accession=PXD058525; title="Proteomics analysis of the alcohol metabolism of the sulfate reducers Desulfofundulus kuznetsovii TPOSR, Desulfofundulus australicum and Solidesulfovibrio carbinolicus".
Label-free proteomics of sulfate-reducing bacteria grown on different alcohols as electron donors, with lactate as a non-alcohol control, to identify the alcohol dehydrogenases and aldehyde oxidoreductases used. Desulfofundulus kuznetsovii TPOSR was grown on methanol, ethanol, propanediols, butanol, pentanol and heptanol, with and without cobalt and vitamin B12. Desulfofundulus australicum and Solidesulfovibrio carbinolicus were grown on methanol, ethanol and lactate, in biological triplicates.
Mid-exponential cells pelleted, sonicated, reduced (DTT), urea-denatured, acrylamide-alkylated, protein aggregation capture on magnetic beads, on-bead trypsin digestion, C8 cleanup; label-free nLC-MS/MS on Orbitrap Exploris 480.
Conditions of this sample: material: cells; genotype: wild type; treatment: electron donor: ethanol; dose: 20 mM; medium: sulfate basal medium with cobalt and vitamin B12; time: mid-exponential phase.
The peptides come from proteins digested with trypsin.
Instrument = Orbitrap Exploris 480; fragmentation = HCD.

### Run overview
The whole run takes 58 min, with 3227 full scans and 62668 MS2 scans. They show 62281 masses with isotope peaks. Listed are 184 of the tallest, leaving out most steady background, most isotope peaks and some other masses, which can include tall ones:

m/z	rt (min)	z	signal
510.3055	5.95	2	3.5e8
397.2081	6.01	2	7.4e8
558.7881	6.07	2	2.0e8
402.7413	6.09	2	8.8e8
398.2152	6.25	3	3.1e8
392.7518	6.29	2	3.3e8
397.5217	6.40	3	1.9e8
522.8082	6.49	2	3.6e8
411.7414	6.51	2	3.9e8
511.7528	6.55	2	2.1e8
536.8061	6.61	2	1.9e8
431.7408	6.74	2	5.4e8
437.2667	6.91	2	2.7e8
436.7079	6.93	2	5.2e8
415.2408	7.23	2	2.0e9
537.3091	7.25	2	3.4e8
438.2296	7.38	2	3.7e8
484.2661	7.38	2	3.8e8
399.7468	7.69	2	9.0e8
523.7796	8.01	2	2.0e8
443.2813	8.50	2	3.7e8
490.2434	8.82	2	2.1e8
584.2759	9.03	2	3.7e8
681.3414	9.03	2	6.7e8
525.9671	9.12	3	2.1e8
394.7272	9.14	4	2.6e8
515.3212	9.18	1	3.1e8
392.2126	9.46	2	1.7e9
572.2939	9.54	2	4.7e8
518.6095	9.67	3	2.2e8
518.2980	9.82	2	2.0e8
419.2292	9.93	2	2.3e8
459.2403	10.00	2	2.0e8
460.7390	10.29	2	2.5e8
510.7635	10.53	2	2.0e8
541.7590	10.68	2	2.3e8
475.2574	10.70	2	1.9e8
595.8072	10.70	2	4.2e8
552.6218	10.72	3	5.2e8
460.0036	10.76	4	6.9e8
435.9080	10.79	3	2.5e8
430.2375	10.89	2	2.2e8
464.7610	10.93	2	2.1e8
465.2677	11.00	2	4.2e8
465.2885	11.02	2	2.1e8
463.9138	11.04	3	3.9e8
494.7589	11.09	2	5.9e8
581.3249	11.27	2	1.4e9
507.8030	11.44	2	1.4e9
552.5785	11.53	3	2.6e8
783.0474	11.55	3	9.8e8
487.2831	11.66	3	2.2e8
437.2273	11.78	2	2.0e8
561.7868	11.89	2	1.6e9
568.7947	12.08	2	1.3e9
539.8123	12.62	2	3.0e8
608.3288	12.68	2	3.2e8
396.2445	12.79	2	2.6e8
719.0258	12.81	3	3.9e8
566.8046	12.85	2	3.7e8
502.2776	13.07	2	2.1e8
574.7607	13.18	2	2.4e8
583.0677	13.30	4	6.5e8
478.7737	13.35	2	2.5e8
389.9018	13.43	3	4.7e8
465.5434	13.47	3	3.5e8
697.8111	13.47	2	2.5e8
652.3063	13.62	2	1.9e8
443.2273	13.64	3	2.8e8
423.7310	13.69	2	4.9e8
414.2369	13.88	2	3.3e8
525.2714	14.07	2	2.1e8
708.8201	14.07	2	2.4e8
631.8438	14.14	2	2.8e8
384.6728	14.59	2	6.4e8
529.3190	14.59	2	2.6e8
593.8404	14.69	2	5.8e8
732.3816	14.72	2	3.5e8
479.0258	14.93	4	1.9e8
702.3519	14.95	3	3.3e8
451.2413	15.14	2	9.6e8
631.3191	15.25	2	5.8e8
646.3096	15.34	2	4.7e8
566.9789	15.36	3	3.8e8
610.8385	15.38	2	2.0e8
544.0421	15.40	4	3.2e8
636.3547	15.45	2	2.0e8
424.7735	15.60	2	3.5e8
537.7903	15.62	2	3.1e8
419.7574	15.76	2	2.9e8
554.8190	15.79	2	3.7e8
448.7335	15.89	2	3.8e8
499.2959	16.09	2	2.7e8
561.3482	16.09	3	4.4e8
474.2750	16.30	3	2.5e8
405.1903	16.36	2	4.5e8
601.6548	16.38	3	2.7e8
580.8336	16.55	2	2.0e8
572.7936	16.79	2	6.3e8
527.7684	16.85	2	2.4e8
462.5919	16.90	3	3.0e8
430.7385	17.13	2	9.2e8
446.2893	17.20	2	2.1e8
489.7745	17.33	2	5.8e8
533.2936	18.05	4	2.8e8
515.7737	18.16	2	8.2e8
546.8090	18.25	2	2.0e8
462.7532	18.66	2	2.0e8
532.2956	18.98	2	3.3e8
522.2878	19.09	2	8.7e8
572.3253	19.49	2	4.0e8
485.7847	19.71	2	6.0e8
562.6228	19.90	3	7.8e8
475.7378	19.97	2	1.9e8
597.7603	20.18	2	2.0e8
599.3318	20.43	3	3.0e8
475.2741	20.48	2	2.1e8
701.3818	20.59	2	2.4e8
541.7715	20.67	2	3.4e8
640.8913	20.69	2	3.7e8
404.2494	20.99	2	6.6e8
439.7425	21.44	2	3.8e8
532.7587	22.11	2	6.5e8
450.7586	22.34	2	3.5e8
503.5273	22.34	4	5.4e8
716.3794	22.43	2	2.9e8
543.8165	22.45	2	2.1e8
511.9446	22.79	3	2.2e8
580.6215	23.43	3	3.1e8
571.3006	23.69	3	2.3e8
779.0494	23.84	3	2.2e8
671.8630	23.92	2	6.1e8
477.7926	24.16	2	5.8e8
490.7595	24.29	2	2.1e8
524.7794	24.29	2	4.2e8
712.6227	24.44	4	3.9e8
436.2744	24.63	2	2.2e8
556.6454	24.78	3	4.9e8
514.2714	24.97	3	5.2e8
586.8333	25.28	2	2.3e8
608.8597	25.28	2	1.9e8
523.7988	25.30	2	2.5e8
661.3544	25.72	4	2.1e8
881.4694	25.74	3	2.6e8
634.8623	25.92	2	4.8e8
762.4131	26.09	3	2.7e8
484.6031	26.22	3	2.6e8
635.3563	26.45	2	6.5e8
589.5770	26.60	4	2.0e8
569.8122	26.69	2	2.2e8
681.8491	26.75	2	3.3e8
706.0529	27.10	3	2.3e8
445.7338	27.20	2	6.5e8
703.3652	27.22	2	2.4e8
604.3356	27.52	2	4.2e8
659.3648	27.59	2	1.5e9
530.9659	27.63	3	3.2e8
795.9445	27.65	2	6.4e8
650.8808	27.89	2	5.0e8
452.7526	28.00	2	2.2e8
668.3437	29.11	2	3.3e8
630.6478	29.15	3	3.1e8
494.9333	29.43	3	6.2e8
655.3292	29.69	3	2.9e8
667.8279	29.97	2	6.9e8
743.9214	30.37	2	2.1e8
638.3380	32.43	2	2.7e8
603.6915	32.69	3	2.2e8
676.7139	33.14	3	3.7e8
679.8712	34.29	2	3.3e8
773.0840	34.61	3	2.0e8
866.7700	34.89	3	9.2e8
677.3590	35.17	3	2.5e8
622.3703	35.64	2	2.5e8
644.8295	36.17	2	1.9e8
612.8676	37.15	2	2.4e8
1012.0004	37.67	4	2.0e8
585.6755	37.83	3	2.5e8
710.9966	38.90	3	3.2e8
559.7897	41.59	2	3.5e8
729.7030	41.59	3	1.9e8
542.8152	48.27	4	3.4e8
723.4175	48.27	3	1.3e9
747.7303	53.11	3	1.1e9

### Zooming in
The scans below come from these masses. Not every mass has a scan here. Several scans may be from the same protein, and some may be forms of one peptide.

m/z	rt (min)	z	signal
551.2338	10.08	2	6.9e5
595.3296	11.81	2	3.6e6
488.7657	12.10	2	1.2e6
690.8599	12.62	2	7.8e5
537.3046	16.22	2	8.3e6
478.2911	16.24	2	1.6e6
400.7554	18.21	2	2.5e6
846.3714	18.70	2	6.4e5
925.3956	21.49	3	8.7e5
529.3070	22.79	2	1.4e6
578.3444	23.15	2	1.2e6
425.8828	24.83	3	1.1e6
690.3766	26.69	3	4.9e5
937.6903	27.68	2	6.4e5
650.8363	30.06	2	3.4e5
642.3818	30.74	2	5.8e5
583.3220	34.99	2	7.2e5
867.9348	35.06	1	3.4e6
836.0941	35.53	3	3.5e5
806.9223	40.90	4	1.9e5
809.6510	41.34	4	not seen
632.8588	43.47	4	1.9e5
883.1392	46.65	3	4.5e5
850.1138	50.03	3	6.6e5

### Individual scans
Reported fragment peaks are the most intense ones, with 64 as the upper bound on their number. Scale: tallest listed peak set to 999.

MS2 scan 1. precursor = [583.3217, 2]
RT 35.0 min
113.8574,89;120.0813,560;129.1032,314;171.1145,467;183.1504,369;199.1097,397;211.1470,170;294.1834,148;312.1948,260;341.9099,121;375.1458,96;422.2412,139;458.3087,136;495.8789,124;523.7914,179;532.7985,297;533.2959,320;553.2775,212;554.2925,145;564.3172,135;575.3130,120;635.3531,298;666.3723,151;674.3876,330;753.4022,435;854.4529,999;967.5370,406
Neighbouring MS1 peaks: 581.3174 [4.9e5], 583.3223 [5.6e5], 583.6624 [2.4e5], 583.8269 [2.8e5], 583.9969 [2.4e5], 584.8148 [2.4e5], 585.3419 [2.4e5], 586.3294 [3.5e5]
Assigned peaks:
120.0813  imm. F
129.1032  y1-H2O
171.1145  a2
183.1504  internal PL-CO
199.1097  b2
211.1470  internal PL
294.1834  b3-H2O
312.1948  b3
422.2412  y4
523.7914  y10-H2O++
532.7985  y10++
533.2959  y10++ isotope
666.3723  y6
753.4022  y7
854.4529  y8
967.5370  y9
Shortlist:
1. TPLTSIMGFAK 99%
Source protein: histidine kinase (C3Y92_03160, A0A4V0YQH2, Solidesulfovibrio carbinolicus)

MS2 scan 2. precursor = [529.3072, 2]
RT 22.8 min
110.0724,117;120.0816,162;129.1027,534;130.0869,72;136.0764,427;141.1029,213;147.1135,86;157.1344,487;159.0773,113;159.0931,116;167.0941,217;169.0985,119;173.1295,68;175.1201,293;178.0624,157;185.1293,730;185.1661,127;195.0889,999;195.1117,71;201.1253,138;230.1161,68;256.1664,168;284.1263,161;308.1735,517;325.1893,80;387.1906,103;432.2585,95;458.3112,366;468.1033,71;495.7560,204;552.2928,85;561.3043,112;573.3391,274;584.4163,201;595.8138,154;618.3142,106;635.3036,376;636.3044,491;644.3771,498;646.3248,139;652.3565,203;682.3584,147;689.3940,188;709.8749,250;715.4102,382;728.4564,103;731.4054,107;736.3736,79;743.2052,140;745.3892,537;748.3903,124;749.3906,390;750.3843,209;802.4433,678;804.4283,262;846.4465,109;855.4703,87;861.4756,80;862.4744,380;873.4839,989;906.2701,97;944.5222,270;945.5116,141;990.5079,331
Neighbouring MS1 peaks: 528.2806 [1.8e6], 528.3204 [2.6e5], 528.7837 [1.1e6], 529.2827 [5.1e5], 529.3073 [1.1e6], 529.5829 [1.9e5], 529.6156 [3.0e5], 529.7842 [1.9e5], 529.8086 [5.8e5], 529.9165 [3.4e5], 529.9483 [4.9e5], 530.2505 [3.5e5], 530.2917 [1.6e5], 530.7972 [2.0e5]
Assigned peaks:
157.1344  a2
175.1201  y1
185.1293  b2
230.1161  internal AAS
256.1664  b3
325.1893  b4-H2O
458.3112  y4
573.3391  y5
644.3771  y6
715.4102  y7
802.4433  y8
855.4703  y9-H2O
873.4839  y9
944.5222  y10
Shortlist:
1. LAASAADGLLR 99%
Source protein: histidine kinase (C3Y92_03160, A0A4V0YQH2, Solidesulfovibrio carbinolicus)

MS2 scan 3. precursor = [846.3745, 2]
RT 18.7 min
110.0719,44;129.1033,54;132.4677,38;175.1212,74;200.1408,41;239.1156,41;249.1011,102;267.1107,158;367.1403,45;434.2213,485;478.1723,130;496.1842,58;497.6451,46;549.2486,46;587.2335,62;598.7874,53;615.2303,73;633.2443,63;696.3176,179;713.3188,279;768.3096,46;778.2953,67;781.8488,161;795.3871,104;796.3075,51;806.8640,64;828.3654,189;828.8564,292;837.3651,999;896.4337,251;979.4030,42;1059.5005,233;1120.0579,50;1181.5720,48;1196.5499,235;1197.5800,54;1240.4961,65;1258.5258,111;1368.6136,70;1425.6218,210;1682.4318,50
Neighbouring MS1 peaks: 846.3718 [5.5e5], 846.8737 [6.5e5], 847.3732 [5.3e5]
Assigned peaks:
110.0719  imm. H
175.1212  y1
239.1156  a2
249.1011  b2-H2O
267.1107  b2
367.1403  internal HGGD
434.2213  y4
478.1723  b5-H2O
496.1842  b5
549.2486  y5
598.7874  y10++
615.2303  b6-H2O
633.2443  b6
696.3176  y6
713.3188  y13++
768.3096  a7
778.2953  b7-H2O
781.8488  y14++
795.3871  y7
796.3075  b7
837.3651  prec-H2O++
896.4337  y8
1059.5005  y9
1196.5499  y10
1240.4961  b11-H2O
1258.5258  b11
1368.6136  y12
1425.6218  y13
Shortlist:
1. EHGGDHYTVFDAGMR 99%
Source protein: Diguanylate cyclase (C3Y92_14090, A0A4P6HQU7, Solidesulfovibrio carbinolicus)

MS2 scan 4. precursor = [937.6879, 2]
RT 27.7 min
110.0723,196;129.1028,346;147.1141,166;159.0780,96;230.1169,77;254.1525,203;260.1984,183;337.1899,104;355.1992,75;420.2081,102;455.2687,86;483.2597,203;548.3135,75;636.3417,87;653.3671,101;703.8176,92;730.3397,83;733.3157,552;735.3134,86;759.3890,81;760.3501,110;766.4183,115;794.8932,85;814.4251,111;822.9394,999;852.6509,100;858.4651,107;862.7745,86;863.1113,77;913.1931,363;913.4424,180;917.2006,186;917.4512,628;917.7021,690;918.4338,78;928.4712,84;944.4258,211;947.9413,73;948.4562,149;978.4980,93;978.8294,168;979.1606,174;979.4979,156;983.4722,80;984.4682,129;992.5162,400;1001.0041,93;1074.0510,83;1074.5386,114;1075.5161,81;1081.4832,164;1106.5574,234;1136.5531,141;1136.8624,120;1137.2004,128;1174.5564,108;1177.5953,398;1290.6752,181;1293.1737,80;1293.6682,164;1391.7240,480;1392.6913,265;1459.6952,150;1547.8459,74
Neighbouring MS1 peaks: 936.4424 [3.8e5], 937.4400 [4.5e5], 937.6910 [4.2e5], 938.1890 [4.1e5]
Assigned peaks: no ion series assigned
Shortlist: unassigned

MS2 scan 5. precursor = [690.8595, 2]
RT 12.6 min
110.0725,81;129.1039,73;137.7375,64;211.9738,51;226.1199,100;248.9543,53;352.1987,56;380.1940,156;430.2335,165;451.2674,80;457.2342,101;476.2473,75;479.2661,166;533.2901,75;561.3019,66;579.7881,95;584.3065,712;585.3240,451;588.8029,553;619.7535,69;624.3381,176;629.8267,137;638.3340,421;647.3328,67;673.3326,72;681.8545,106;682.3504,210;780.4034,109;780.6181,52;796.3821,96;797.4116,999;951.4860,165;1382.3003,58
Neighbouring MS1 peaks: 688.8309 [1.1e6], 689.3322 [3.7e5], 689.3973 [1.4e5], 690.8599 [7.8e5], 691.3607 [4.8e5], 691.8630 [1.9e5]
Assigned peaks:
226.1199  internal PQ
380.1940  internal PGPQ
430.2335  y4
457.2342  b3
476.2473  b8++
479.2661  internal PGPQV
584.3065  y6
585.3240  b4
588.8029  b10++
629.8267  b11-NH3++
638.3340  b11++
681.8545  prec-H2O++
682.3504  prec-NH3++
796.3821  y8
797.4116  b6
951.4860  b8
Shortlist:
1. RNWKPDPGPQVS 99%
Source protein: Diguanylate cyclase (C3Y92_14090, A0A4P6HQU7, Solidesulfovibrio carbinolicus)

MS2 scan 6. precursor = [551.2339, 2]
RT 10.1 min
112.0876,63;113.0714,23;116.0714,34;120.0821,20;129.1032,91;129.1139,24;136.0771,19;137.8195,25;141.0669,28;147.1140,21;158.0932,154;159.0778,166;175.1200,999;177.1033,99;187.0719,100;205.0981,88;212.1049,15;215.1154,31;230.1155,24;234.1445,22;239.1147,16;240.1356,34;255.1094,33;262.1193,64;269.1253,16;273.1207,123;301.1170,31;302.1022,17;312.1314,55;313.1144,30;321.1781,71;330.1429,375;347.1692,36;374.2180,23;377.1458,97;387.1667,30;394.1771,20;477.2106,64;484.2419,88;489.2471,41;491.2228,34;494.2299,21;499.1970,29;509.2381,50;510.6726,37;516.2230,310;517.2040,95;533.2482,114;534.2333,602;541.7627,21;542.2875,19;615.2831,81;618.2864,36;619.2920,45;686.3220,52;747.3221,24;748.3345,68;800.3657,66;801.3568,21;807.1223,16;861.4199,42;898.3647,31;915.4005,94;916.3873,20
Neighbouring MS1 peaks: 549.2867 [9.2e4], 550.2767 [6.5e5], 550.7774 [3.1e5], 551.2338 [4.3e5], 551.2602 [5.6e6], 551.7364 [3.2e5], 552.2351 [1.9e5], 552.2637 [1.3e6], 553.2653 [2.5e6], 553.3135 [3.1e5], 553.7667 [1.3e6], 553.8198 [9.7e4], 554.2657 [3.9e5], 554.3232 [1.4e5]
Assigned peaks:
129.1032  y1-H2O
136.0771  imm. Y
147.1140  y1
159.0778  a2
187.0719  b2
234.1445  y2
302.1022  b3
321.1781  y3
484.2419  y4
615.2831  y5
686.3220  y6
800.3657  y7
898.3647  y8-NH3
915.4005  y8
Shortlist:
1. DADNAMYSSK 99%
Source protein: Diguanylate cyclase (C3Y92_14090, A0A4P6HQU7, Solidesulfovibrio carbinolicus)

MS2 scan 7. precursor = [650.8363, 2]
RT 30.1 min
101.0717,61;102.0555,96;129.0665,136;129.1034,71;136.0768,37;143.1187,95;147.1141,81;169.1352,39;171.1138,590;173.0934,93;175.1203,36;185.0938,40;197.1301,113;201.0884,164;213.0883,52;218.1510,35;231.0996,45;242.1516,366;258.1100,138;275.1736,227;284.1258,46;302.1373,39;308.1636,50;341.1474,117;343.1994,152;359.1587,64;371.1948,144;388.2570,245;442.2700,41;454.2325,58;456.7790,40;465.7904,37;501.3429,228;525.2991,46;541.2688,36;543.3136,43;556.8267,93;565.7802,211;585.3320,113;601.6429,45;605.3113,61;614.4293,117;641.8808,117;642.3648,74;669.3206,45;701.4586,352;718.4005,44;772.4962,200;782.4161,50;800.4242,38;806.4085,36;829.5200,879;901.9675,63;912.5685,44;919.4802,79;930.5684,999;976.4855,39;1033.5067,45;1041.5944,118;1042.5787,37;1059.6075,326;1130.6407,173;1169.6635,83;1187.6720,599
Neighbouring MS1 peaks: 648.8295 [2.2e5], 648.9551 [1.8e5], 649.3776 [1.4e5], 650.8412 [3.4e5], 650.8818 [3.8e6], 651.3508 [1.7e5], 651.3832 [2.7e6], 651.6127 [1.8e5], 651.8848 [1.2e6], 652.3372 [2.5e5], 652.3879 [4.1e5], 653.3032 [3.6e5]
Assigned peaks:
102.0555  imm. E
143.1187  a2
171.1138  b2
175.1203  y1
454.2325  b5
565.7802  y10++
605.3113  y5
718.4005  y6
976.4855  y8
1033.5067  y9
Shortlist:
1. AVPGEELGELMR 90%
Source protein: Diguanylate cyclase (C3Y92_14090, A0A4P6HQU7, Solidesulfovibrio carbinolicus)
Further peaks fit a co-eluting peptide: IGAETGASILLGAK [z=2] - y1 147.1141, y2 218.1510, b3 242.1516, y3 275.1736, b4 371.1948, y4 388.2570, y5 501.3429, y6 614.4293, y7 701.4586, y8 772.4962, b9 800.4242, y9 829.5200, y10 930.5684, y11 1059.6075, y13 1187.6720

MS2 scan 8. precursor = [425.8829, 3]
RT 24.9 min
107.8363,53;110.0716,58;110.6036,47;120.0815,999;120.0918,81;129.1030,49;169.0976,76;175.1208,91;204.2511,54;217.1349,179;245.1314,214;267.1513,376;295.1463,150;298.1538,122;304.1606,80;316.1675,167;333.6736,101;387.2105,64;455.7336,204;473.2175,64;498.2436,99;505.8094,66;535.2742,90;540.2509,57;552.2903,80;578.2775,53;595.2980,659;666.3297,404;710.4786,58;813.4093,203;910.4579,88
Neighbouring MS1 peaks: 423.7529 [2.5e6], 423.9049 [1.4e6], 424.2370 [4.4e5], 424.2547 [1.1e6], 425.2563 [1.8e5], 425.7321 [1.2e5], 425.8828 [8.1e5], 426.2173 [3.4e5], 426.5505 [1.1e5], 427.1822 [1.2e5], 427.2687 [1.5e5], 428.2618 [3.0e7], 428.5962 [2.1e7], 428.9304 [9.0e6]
Assigned peaks:
110.0716  imm. H
120.0815  imm. F
169.0976  internal AP
175.1208  y1
217.1349  internal PF-CO
245.1314  internal PF
267.1513  a2
295.1463  b2
298.1538  y5++
304.1606  y2
316.1675  internal FAP
333.6736  y6++
455.7336  y8++
498.2436  y4
578.2775  y5-NH3
595.2980  y5
666.3297  y6
813.4093  y7
910.4579  y8
Shortlist:
1. FFAPFAPGHER 99%
Source protein: histidine kinase (C3Y92_03160, A0A4V0YQH2, Solidesulfovibrio carbinolicus)

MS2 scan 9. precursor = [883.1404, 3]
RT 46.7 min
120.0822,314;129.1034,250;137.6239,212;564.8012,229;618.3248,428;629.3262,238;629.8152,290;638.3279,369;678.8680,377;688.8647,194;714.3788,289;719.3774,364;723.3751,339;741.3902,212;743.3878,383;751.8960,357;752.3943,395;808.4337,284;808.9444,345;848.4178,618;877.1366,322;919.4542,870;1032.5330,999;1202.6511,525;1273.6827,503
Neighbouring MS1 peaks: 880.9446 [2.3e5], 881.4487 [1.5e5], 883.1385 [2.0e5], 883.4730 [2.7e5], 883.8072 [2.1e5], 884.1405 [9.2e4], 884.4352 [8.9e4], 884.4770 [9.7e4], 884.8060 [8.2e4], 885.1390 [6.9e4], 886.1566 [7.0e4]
Assigned peaks:
120.0822  imm. F
564.8012  b9-H2O++
618.3248  y6
629.3262  b10-H2O++
629.8152  b10-NH3++
638.3279  b10++
678.8680  b11-H2O++
714.3788  b12-H2O++
719.3774  y7
723.3751  b12++
743.3878  b13-NH3++
751.8960  b13++
752.3943  b13++ isotope
808.4337  b14++
848.4178  y8
877.1366  prec-H2O+++
919.4542  y9
1032.5330  y10
1202.6511  y12
1273.6827  y13
Shortlist:
1. QFKRPDFVQEVAGILAETGIDASR 90%
Source protein: Diguanylate cyclase (C3Y92_14090, A0A4P6HQU7, Solidesulfovibrio carbinolicus)

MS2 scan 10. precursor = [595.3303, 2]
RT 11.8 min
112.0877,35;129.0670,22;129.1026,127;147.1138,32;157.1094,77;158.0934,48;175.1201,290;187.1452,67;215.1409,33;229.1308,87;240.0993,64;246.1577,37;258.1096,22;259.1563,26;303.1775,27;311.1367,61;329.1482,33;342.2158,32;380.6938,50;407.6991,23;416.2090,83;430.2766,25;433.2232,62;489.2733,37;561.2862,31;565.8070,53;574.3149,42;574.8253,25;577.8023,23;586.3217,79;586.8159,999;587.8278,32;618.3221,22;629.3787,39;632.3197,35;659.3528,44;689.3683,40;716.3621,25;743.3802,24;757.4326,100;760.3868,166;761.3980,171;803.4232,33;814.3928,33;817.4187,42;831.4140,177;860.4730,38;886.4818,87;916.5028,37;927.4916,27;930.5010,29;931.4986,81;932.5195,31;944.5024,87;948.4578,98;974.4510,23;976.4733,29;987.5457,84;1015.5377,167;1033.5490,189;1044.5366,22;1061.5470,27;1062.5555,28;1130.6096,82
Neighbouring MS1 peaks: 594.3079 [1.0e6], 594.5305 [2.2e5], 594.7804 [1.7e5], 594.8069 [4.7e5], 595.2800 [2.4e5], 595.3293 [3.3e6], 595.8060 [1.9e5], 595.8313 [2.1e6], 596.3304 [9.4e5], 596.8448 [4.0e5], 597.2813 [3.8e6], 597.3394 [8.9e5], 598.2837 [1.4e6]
Assigned peaks:
112.0877  imm. R-NH3
157.1094  y1-H2O
158.0934  y1-NH3
175.1201  y1
229.1308  y2-NH3
240.0993  internal EQ-H2O
246.1577  y2
258.1096  internal EQ
311.1367  internal EQA-H2O
329.1482  internal EQA
342.2158  y3-NH3
380.6938  b6++
407.6991  b7-NH3++
416.2090  b7++
430.2766  y4
433.2232  b3
561.2862  b4
586.3217  prec-H2O++
586.8159  prec-NH3++
629.3787  y6
632.3197  b5
757.4326  y7
760.3868  b6
803.4232  a7
814.3928  b7-NH3
831.4140  b7
886.4818  y8
916.5028  a8
944.5024  b8
987.5457  a9
1015.5377  b9
1033.5490  y9
Shortlist:
1. RFEQAQALAR 99%
Source protein: Shikimate dehydrogenase (NADP(+)) (aroE, A0A4P6HRF8, Solidesulfovibrio carbinolicus)

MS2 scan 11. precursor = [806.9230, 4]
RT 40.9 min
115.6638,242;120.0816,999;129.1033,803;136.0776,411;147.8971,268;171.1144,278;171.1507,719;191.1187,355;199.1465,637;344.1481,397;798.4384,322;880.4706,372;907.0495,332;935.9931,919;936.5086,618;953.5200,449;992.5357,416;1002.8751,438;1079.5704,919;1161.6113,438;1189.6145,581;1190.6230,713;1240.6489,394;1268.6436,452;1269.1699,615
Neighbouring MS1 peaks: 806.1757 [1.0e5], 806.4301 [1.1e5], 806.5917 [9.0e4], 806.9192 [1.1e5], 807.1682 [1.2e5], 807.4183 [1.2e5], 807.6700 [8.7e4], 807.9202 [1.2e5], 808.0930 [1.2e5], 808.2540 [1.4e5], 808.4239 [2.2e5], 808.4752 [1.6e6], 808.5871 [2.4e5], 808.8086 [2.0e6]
Assigned peaks:
120.0816  imm. F
136.0776  imm. Y
171.1507  a2
199.1465  b2
344.1481  internal IDD
935.9931  y15++
992.5357  y16++
1079.5704  y18++
1189.6145  y20++
1268.6436  y22++
Shortlist:
1. VVIDDFGTGYSSLSYIQRFPFDSLKVDR 60%
2. something unlisted 40%
Source protein: Diguanylate cyclase (C3Y92_14090, A0A4P6HQU7, Solidesulfovibrio carbinolicus), if the peptide is right

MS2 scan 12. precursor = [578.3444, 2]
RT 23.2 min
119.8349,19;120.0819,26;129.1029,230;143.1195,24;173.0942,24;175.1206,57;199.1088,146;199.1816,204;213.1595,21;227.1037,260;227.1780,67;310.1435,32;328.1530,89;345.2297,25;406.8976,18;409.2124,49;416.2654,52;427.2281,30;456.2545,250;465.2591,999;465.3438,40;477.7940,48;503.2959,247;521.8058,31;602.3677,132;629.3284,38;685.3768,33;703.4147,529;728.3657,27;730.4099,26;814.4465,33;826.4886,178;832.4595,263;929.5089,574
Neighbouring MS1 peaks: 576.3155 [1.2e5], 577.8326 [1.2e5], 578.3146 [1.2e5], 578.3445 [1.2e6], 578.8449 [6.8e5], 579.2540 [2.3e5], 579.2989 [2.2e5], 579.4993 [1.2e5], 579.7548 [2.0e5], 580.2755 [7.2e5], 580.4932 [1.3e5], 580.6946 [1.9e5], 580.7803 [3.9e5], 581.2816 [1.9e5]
Assigned peaks:
175.1206  y1
199.1088  internal PE-CO
199.1816  a2
227.1037  internal PE
227.1780  b2
310.1435  internal PET-H2O
328.1530  internal PET
345.2297  y3
416.2654  y4
456.2545  y9-H2O++
465.2591  y9++
503.2959  y5
521.8058  y10++
602.3677  y6
703.4147  y7
814.4465  y8-H2O
832.4595  y8
929.5089  y9
Shortlist:
1. LLPETVSAAVR 99%
Source protein: Diguanylate cyclase (C3Y92_14090, A0A4P6HQU7, Solidesulfovibrio carbinolicus)

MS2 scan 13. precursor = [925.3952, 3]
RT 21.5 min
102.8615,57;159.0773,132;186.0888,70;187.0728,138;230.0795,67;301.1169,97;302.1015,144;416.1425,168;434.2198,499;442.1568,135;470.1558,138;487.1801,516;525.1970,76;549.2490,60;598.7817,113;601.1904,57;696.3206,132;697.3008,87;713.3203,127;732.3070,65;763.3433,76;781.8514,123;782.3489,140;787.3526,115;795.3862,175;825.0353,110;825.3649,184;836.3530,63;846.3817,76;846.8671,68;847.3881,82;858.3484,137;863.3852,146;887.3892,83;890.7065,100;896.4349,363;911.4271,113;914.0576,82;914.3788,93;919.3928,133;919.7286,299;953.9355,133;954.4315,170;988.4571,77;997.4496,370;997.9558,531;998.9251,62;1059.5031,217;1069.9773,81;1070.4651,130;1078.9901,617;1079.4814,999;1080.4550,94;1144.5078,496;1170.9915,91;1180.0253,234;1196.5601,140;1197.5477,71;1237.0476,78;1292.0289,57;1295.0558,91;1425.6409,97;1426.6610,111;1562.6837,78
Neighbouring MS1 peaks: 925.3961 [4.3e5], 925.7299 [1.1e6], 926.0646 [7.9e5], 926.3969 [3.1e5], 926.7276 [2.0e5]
Against scan 3, the neutral mass is about 1082.43 Da heavier. The peaks in common include that scan's y7, y8, y9, y10, y10++, y13, y13++ and y14++.
Assigned peaks:
159.0773  a2
186.0888  internal NA
187.0728  b2
230.0795  internal DN
301.1169  internal ADN
302.1015  b3
416.1425  b4
434.2198  y4
470.1558  b5-NH3
487.1801  b5
549.2490  y5
598.7817  y10++
601.1904  b6-NH3
696.3206  y6
713.3203  y13++
732.3070  b14++
781.8514  y14++
782.3489  y14++ isotope
795.3862  y7
825.0353  y22+++
825.3649  y22+++ isotope
846.3817  y15++
858.3484  b16++
896.4349  y8
919.3928  prec-H2O+++
919.7286  prec-NH3+++
953.9355  y17++
954.4315  y17++ isotope
988.4571  y18-H2O++
997.4496  y18++
997.9558  y18++ isotope
1059.5031  y9
1069.9773  y19-H2O++
1070.4651  y19-NH3++
1078.9901  y19++
1144.5078  y20++
1170.9915  b21++
1180.0253  y21++
1196.5601  y10
1237.0476  y22++
1292.0289  b24-NH3++
1425.6409  y13
1562.6837  y14
Shortlist:
1. DADNAMYSSKEHGGDHYTVFDAGMR 99%
Source protein: Diguanylate cyclase (C3Y92_14090, A0A4P6HQU7, Solidesulfovibrio carbinolicus)

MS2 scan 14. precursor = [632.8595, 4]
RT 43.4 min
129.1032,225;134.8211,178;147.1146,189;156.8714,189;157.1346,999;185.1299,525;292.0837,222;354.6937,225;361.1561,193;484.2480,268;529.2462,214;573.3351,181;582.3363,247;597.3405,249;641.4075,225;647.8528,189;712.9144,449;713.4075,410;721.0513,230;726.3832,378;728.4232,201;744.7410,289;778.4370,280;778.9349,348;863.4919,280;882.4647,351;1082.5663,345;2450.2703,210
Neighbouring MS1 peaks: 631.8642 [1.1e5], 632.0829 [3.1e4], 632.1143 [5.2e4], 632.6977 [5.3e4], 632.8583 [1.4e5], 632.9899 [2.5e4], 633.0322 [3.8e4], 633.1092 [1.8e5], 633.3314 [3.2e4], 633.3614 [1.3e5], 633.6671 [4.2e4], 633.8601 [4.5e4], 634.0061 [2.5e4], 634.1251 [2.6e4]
Assigned peaks:
129.1032  y1-H2O
147.1146  y1
157.1346  a2
185.1299  b2
354.6937  b7++
484.2480  y4
597.3405  y5
726.3832  y6
882.4647  y8
1082.5663  y10
Shortlist:
1. AIIAMAHKLGLEVVAEGVELAEHK 90%
Source protein: Diguanylate cyclase (C3Y92_14090, A0A4P6HQU7, Solidesulfovibrio carbinolicus)

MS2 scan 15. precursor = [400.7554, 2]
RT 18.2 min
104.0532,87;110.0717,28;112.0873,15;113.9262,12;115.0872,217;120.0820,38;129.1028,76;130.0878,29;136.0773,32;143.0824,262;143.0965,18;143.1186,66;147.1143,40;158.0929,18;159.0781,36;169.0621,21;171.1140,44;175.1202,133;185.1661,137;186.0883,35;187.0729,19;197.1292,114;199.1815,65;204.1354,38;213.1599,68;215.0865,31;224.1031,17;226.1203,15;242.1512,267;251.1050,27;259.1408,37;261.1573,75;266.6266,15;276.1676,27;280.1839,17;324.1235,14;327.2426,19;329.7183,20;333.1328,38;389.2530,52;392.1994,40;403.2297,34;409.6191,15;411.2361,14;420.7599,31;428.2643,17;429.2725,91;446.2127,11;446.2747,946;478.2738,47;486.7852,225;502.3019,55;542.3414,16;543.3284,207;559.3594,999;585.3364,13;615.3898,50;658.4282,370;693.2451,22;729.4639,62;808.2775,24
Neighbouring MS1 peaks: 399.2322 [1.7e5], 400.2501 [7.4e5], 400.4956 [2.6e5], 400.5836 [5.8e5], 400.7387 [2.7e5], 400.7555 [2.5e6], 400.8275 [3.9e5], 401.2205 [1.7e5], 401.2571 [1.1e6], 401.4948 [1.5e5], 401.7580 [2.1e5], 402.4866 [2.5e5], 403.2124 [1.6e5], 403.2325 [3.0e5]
Assigned peaks:
112.0873  imm. R-NH3
115.0872  a2
143.0824  b2
143.1186  internal AV-CO
158.0929  y1-NH3
171.1140  internal AV
175.1202  y1
185.1661  internal VL-CO
213.1599  internal VL
242.1512  b3
259.1408  y2-NH3
276.1676  y2
280.1839  y5++
329.7183  y6++
389.2530  y3
428.2643  y4-H2O
446.2747  y4
559.3594  y5
658.4282  y6
729.4639  y7
Shortlist:
1. AAVLGLTR 99%
Source protein: Shikimate dehydrogenase (NADP(+)) (aroE, A0A4P6HRF8, Solidesulfovibrio carbinolicus)

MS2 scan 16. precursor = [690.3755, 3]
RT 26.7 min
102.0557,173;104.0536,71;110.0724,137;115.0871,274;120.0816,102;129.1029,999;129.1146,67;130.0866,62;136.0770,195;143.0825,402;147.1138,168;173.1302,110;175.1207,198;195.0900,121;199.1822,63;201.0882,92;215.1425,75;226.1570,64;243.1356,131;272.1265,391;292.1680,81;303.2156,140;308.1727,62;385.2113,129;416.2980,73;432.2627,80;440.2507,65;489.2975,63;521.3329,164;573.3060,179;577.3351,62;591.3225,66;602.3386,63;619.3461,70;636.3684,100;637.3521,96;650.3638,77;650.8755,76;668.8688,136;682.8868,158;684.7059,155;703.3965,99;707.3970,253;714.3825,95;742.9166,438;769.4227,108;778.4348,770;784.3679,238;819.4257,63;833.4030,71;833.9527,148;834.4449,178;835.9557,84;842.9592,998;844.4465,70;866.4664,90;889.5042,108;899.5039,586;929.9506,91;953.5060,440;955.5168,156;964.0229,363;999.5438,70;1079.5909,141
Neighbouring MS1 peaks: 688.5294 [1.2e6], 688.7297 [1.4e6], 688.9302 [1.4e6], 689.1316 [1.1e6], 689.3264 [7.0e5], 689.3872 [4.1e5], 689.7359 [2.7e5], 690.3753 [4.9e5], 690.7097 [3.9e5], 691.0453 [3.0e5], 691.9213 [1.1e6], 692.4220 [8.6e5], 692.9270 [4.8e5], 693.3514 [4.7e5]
Assigned peaks:
102.0557  imm. E
115.0871  a2
129.1029  y1-H2O
129.1146  imm. R
130.0866  y1-NH3
143.0825  b2
147.1138  y1
201.0882  internal AE
215.1425  internal EL-CO
243.1356  internal EL
272.1265  b3
385.2113  b4
416.2980  y3
577.3351  y9-NH3++
684.7059  prec-NH3+++
707.3970  y11++
742.9166  y12++
769.4227  y13-H2O++
778.4348  y13++
833.9527  y14-H2O++
834.4449  y14-NH3++
842.9592  y14++
899.5039  y15++
955.5168  y16-NH3++
964.0229  y16++
999.5438  y17++
Shortlist:
1. AAELEAANERLQELDRLK 99%
Source protein: histidine kinase (C3Y92_03160, A0A4V0YQH2, Solidesulfovibrio carbinolicus)

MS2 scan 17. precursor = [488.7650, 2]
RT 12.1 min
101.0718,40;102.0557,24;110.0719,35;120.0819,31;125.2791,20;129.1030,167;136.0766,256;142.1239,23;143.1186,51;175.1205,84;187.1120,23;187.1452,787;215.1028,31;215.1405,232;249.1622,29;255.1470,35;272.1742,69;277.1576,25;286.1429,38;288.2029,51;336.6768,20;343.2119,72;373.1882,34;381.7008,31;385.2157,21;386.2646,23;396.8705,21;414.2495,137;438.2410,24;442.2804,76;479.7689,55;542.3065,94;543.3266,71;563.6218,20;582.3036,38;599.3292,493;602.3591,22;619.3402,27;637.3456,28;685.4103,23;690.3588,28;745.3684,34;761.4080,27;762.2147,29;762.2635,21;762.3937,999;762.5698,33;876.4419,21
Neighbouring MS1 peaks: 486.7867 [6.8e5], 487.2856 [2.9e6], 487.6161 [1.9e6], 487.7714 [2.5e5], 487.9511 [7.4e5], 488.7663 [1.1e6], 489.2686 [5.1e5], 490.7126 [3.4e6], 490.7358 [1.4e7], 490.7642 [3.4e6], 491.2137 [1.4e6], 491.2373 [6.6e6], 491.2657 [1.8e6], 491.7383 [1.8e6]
Assigned peaks:
101.0718  imm. Q
136.0766  imm. Y
175.1205  y1
187.1452  a2
215.1405  b2
249.1622  internal LY-CO
255.1470  y2-NH3
272.1742  y2
277.1576  internal LY
343.2119  y3
373.1882  y7-NH3++
381.7008  y7++
414.2495  y4
438.2410  y8++
479.7689  prec-H2O++
542.3065  y5
582.3036  y6-NH3
599.3292  y6
745.3684  y7-NH3
762.3937  y7
Shortlist:
1. TLYGQAAPR 99%
Source protein: Shikimate dehydrogenase (NADP(+)) (aroE, A0A4P6HRF8, Solidesulfovibrio carbinolicus)

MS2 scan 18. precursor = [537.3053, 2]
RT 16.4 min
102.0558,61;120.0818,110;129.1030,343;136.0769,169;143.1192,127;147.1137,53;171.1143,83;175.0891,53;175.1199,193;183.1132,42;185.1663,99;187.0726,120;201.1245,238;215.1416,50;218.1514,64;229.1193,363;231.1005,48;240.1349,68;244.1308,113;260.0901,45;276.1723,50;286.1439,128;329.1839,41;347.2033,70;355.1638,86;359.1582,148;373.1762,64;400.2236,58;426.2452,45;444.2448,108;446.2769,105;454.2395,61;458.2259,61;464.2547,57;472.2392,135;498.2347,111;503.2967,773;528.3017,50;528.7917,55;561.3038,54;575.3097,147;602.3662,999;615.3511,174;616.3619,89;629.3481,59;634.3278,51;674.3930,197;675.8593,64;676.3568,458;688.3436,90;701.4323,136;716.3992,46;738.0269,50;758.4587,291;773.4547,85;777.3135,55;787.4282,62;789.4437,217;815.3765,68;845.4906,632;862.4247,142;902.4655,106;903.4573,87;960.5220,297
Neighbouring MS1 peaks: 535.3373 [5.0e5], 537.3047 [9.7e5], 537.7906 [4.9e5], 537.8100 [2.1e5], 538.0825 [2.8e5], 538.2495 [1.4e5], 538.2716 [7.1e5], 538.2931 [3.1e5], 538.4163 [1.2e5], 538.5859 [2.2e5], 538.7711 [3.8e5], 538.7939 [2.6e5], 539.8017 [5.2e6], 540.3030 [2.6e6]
Assigned peaks:
175.1199  y1
201.1245  a2
229.1193  b2
244.1308  internal SGV
260.0901  internal DSG
329.1839  internal GVTA
347.2033  y3
355.1638  b4-H2O
359.1582  internal DSGV
373.1762  b4
444.2448  a5
446.2769  y4
454.2395  b5-H2O
472.2392  b5
503.2967  y5
528.3017  prec-H2O++
528.7917  prec-NH3++
602.3662  y6
701.4323  y7
758.4587  y8
845.4906  y9
960.5220  y10
Shortlist:
1. LDSGVVGVTAR 99%
Source protein: Shikimate dehydrogenase (NADP(+)) (aroE, A0A4P6HRF8, Solidesulfovibrio carbinolicus)
Further peaks fit a co-eluting peptide: EGVITVEEAK [z=2] - y1 147.1137, b2 187.0726, y2 218.1514, b3 286.1439, y5 575.3097, y6 676.3568, y7 789.4437

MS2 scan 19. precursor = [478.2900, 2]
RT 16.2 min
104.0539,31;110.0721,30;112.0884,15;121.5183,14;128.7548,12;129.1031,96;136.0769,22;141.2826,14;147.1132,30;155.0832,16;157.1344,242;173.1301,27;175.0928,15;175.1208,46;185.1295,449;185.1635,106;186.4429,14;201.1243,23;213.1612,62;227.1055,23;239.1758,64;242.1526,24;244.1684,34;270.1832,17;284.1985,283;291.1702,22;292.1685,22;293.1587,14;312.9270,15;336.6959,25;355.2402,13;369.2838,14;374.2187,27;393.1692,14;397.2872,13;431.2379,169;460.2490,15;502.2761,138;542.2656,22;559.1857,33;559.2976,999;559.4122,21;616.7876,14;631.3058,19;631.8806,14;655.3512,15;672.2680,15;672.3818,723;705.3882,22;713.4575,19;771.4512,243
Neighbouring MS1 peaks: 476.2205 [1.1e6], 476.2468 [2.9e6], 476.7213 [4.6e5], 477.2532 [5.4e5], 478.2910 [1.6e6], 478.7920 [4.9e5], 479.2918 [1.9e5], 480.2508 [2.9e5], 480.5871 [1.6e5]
Assigned peaks:
112.0884  imm. R-NH3
157.1344  a2
175.1208  y1
185.1295  b2
213.1612  internal LV
242.1526  internal LGA
270.1832  internal VLG
284.1985  b3
336.6959  y8++
374.2187  y4
397.2872  b4
431.2379  y5
502.2761  y6
542.2656  y7-NH3
559.2976  y7
655.3512  y8-NH3
672.3818  y8
771.4512  y9
Shortlist:
1. ALVLGAGGAAR 99%
Source protein: Shikimate dehydrogenase (NADP(+)) (aroE, A0A4P6HRF8, Solidesulfovibrio carbinolicus)

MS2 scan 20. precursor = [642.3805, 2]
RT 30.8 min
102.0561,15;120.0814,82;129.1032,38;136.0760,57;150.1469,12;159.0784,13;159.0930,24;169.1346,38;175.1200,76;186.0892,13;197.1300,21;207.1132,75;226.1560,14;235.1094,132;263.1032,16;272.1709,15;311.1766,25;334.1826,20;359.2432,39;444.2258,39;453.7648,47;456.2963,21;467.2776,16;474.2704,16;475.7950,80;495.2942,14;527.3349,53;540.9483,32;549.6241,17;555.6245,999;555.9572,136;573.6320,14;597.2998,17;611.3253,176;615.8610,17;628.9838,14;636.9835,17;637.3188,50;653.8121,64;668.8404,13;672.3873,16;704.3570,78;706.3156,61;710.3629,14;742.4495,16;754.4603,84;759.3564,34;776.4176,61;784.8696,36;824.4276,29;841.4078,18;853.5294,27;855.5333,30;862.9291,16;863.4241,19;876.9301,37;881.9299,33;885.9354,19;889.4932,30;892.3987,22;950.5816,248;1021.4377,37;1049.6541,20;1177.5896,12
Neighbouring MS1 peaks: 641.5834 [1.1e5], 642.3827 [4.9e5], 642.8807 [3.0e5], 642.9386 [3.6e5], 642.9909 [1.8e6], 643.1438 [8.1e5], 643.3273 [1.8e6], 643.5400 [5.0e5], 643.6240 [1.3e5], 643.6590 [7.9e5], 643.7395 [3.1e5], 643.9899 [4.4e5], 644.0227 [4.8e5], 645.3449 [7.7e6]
Assigned peaks:
136.0760  imm. Y
175.1200  y1
207.1132  a2
235.1094  b2
272.1709  y2
456.2963  y4
467.2776  y9-NH3++
475.7950  y9++
495.2942  internal PVNLA
527.3349  y5
754.4603  y7
853.5294  y8
950.5816  y9
1049.6541  y10
Shortlist:
1. AYVPVNLAALPR 99%
Source protein: AAA family ATPase (C3Y92_03490, A0A4P6HV80, Solidesulfovibrio carbinolicus)
Further peaks fit a co-eluting peptide: FDTRADWEIYRDLAR [z=3] - b2 263.1032, y3 359.2432, y4 474.2704, b6 706.3156, b7 892.3987, b8 1021.4377

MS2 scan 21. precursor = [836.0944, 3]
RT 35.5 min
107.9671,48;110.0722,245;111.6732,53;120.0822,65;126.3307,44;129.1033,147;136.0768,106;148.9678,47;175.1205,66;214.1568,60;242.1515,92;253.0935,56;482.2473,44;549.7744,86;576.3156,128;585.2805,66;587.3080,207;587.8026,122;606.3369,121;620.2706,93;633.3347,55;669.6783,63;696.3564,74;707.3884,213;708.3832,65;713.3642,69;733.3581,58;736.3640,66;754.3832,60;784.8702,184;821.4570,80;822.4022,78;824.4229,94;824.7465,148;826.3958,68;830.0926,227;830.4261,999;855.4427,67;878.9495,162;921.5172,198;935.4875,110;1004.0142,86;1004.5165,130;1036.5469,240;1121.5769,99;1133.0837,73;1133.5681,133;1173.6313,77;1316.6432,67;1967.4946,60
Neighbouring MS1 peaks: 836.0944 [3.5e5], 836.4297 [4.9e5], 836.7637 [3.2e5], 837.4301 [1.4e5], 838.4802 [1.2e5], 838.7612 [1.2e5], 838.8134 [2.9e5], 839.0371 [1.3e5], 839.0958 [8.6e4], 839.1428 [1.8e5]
Assigned peaks:
110.0722  imm. H
120.0822  imm. F
175.1205  y1
214.1568  a2
242.1515  b2
253.0935  internal HD
549.7744  b9-NH3++
585.2805  b10-NH3++
587.3080  y10++
606.3369  y5
620.2706  b5-NH3
696.3564  y12++
707.3884  y6
733.3581  b6-NH3
784.8702  b13-NH3++
822.4022  y14++
830.0926  prec-H2O+++
830.4261  prec-NH3+++
878.9495  y15++
921.5172  y8
935.4875  y16++
1004.0142  y17++
1004.5165  y17++ isotope
1036.5469  y9
1316.6432  b11-NH3
Shortlist:
1. QLEEHILHDAFHDTLTGLFNR 99%
Source protein: Diguanylate cyclase (C3Y92_14090, A0A4P6HQU7, Solidesulfovibrio carbinolicus)

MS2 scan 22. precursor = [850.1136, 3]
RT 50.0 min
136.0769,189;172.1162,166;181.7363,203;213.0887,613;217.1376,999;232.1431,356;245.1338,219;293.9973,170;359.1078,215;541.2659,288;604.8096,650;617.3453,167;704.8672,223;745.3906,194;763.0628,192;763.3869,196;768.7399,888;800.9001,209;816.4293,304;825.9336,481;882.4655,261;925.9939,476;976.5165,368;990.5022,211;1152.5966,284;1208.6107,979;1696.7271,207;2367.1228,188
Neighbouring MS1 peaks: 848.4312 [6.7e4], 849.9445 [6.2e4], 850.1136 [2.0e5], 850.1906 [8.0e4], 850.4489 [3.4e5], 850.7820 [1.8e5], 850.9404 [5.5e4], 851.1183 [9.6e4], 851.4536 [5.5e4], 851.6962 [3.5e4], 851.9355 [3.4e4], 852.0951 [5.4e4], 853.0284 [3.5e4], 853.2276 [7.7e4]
Assigned peaks:
213.0887  internal PD
217.1376  a2
232.1431  y2
245.1338  b2
541.2659  internal PDIQS
604.8096  y12++
704.8672  y14++
745.3906  y7
768.7399  y22+++
816.4293  y8
825.9336  y16++
882.4655  y17++
925.9939  y18++
1152.5966  y22++
1208.6107  y12
Shortlist:
1. MLPDIQSLLESLPSHAALLDGDGR 90%
Source protein: Diguanylate cyclase (C3Y92_14090, A0A4P6HQU7, Solidesulfovibrio carbinolicus)

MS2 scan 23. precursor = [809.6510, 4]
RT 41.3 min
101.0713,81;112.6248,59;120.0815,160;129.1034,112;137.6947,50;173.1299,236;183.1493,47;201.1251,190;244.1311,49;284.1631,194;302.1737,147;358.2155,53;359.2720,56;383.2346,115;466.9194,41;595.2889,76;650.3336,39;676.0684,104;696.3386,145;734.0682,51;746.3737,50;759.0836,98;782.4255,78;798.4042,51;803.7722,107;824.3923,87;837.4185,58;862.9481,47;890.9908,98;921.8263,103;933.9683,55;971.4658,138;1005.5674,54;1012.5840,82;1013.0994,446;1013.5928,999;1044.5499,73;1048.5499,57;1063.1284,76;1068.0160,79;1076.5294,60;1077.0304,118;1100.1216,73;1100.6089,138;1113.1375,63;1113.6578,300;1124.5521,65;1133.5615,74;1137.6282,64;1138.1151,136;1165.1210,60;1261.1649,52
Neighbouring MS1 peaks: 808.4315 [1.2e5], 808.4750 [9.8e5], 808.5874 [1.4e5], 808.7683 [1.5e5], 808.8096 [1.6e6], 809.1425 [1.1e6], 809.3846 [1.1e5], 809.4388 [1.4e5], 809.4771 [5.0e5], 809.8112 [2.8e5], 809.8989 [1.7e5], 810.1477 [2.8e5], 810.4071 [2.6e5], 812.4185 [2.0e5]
Assigned peaks:
101.0713  a1
120.0815  imm. F
595.2889  y5
696.3386  y6
824.3923  y7
971.4658  y8
1068.0160  b19-NH3++
1076.5294  b19++
1077.0304  b19++ isotope
1124.5521  y10-NH3
Shortlist:
1. QLTAAQDKYRDIFENATEGIFQTTFDGR 60%
2. something unlisted 40%
Source protein: histidine kinase (C3Y92_03160, A0A4V0YQH2, Solidesulfovibrio carbinolicus), if the peptide is right

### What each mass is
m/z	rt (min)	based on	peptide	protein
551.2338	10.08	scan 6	DADNAMYSSK	Diguanylate cyclase (A0A4P6HQU7)
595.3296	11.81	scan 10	RFEQAQALAR	aroE
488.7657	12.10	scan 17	TLYGQAAPR	aroE
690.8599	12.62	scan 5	RNWKPDPGPQVS	Diguanylate cyclase (A0A4P6HQU7)
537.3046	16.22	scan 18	LDSGVVGVTAR	aroE
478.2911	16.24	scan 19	ALVLGAGGAAR	aroE
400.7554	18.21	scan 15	AAVLGLTR	aroE
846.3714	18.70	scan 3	EHGGDHYTVFDAGMR	Diguanylate cyclase (A0A4P6HQU7)
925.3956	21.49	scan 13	DADNAMYSSKEHGGDHYTVFDAGMR	Diguanylate cyclase (A0A4P6HQU7)
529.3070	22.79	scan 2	LAASAADGLLR	histidine kinase (A0A4V0YQH2)
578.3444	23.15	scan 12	LLPETVSAAVR	Diguanylate cyclase (A0A4P6HQU7)
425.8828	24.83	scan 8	FFAPFAPGHER	histidine kinase (A0A4V0YQH2)
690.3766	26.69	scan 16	AAELEAANERLQELDRLK	histidine kinase (A0A4V0YQH2)
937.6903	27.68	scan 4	unlabelled	-
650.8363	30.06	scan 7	AVPGEELGELMR	Diguanylate cyclase (A0A4P6HQU7)
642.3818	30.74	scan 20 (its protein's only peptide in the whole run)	AYVPVNLAALPR	AAA family ATPase (A0A4P6HV80) (rests on one peptide)
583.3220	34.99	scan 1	TPLTSIMGFAK	histidine kinase (A0A4V0YQH2)
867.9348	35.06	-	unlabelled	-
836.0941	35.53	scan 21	QLEEHILHDAFHDTLTGLFNR	Diguanylate cyclase (A0A4P6HQU7)
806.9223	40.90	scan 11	VVIDDFGTGYSSLSYIQRFPFDSLKVDR (uncertain)	Diguanylate cyclase (A0A4P6HQU7), if the peptide is right
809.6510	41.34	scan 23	QLTAAQDKYRDIFENATEGIFQTTFDGR (uncertain)	histidine kinase (A0A4V0YQH2), if the peptide is right
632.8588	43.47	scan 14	AIIAMAHKLGLEVVAEGVELAEHK	Diguanylate cyclase (A0A4P6HQU7)
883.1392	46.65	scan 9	QFKRPDFVQEVAGILAETGIDASR	Diguanylate cyclase (A0A4P6HQU7)
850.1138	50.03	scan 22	MLPDIQSLLESLPSHAALLDGDGR	Diguanylate cyclase (A0A4P6HQU7)

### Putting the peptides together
- Scans 1, 2, 8 and 16: 4 peptides of histidine kinase (C3Y92_03160, A0A4V0YQH2, Solidesulfovibrio carbinolicus). These scans cover residues 379-396, 409-419, 428-438 and 550-560 of its 650 residues. Scan 23 may belong here too.
- Scans 3, 5, 6, 7, 9, 12, 13, 14, 21 and 22: 10 peptides of Diguanylate cyclase (C3Y92_14090, A0A4P6HQU7, Solidesulfovibrio carbinolicus). These scans cover residues 1-24, 56-66, 121-141, 273-297, 404-427, 503-526 and 545-568 of its 568 residues. Scan 11 may belong here too.
- Scans 10, 15, 17, 18 and 19: 5 peptides of Shikimate dehydrogenase (NADP(+)) (aroE, A0A4P6HRF8, Solidesulfovibrio carbinolicus). These scans cover residues 119-158 and 265-273 of its 274 residues.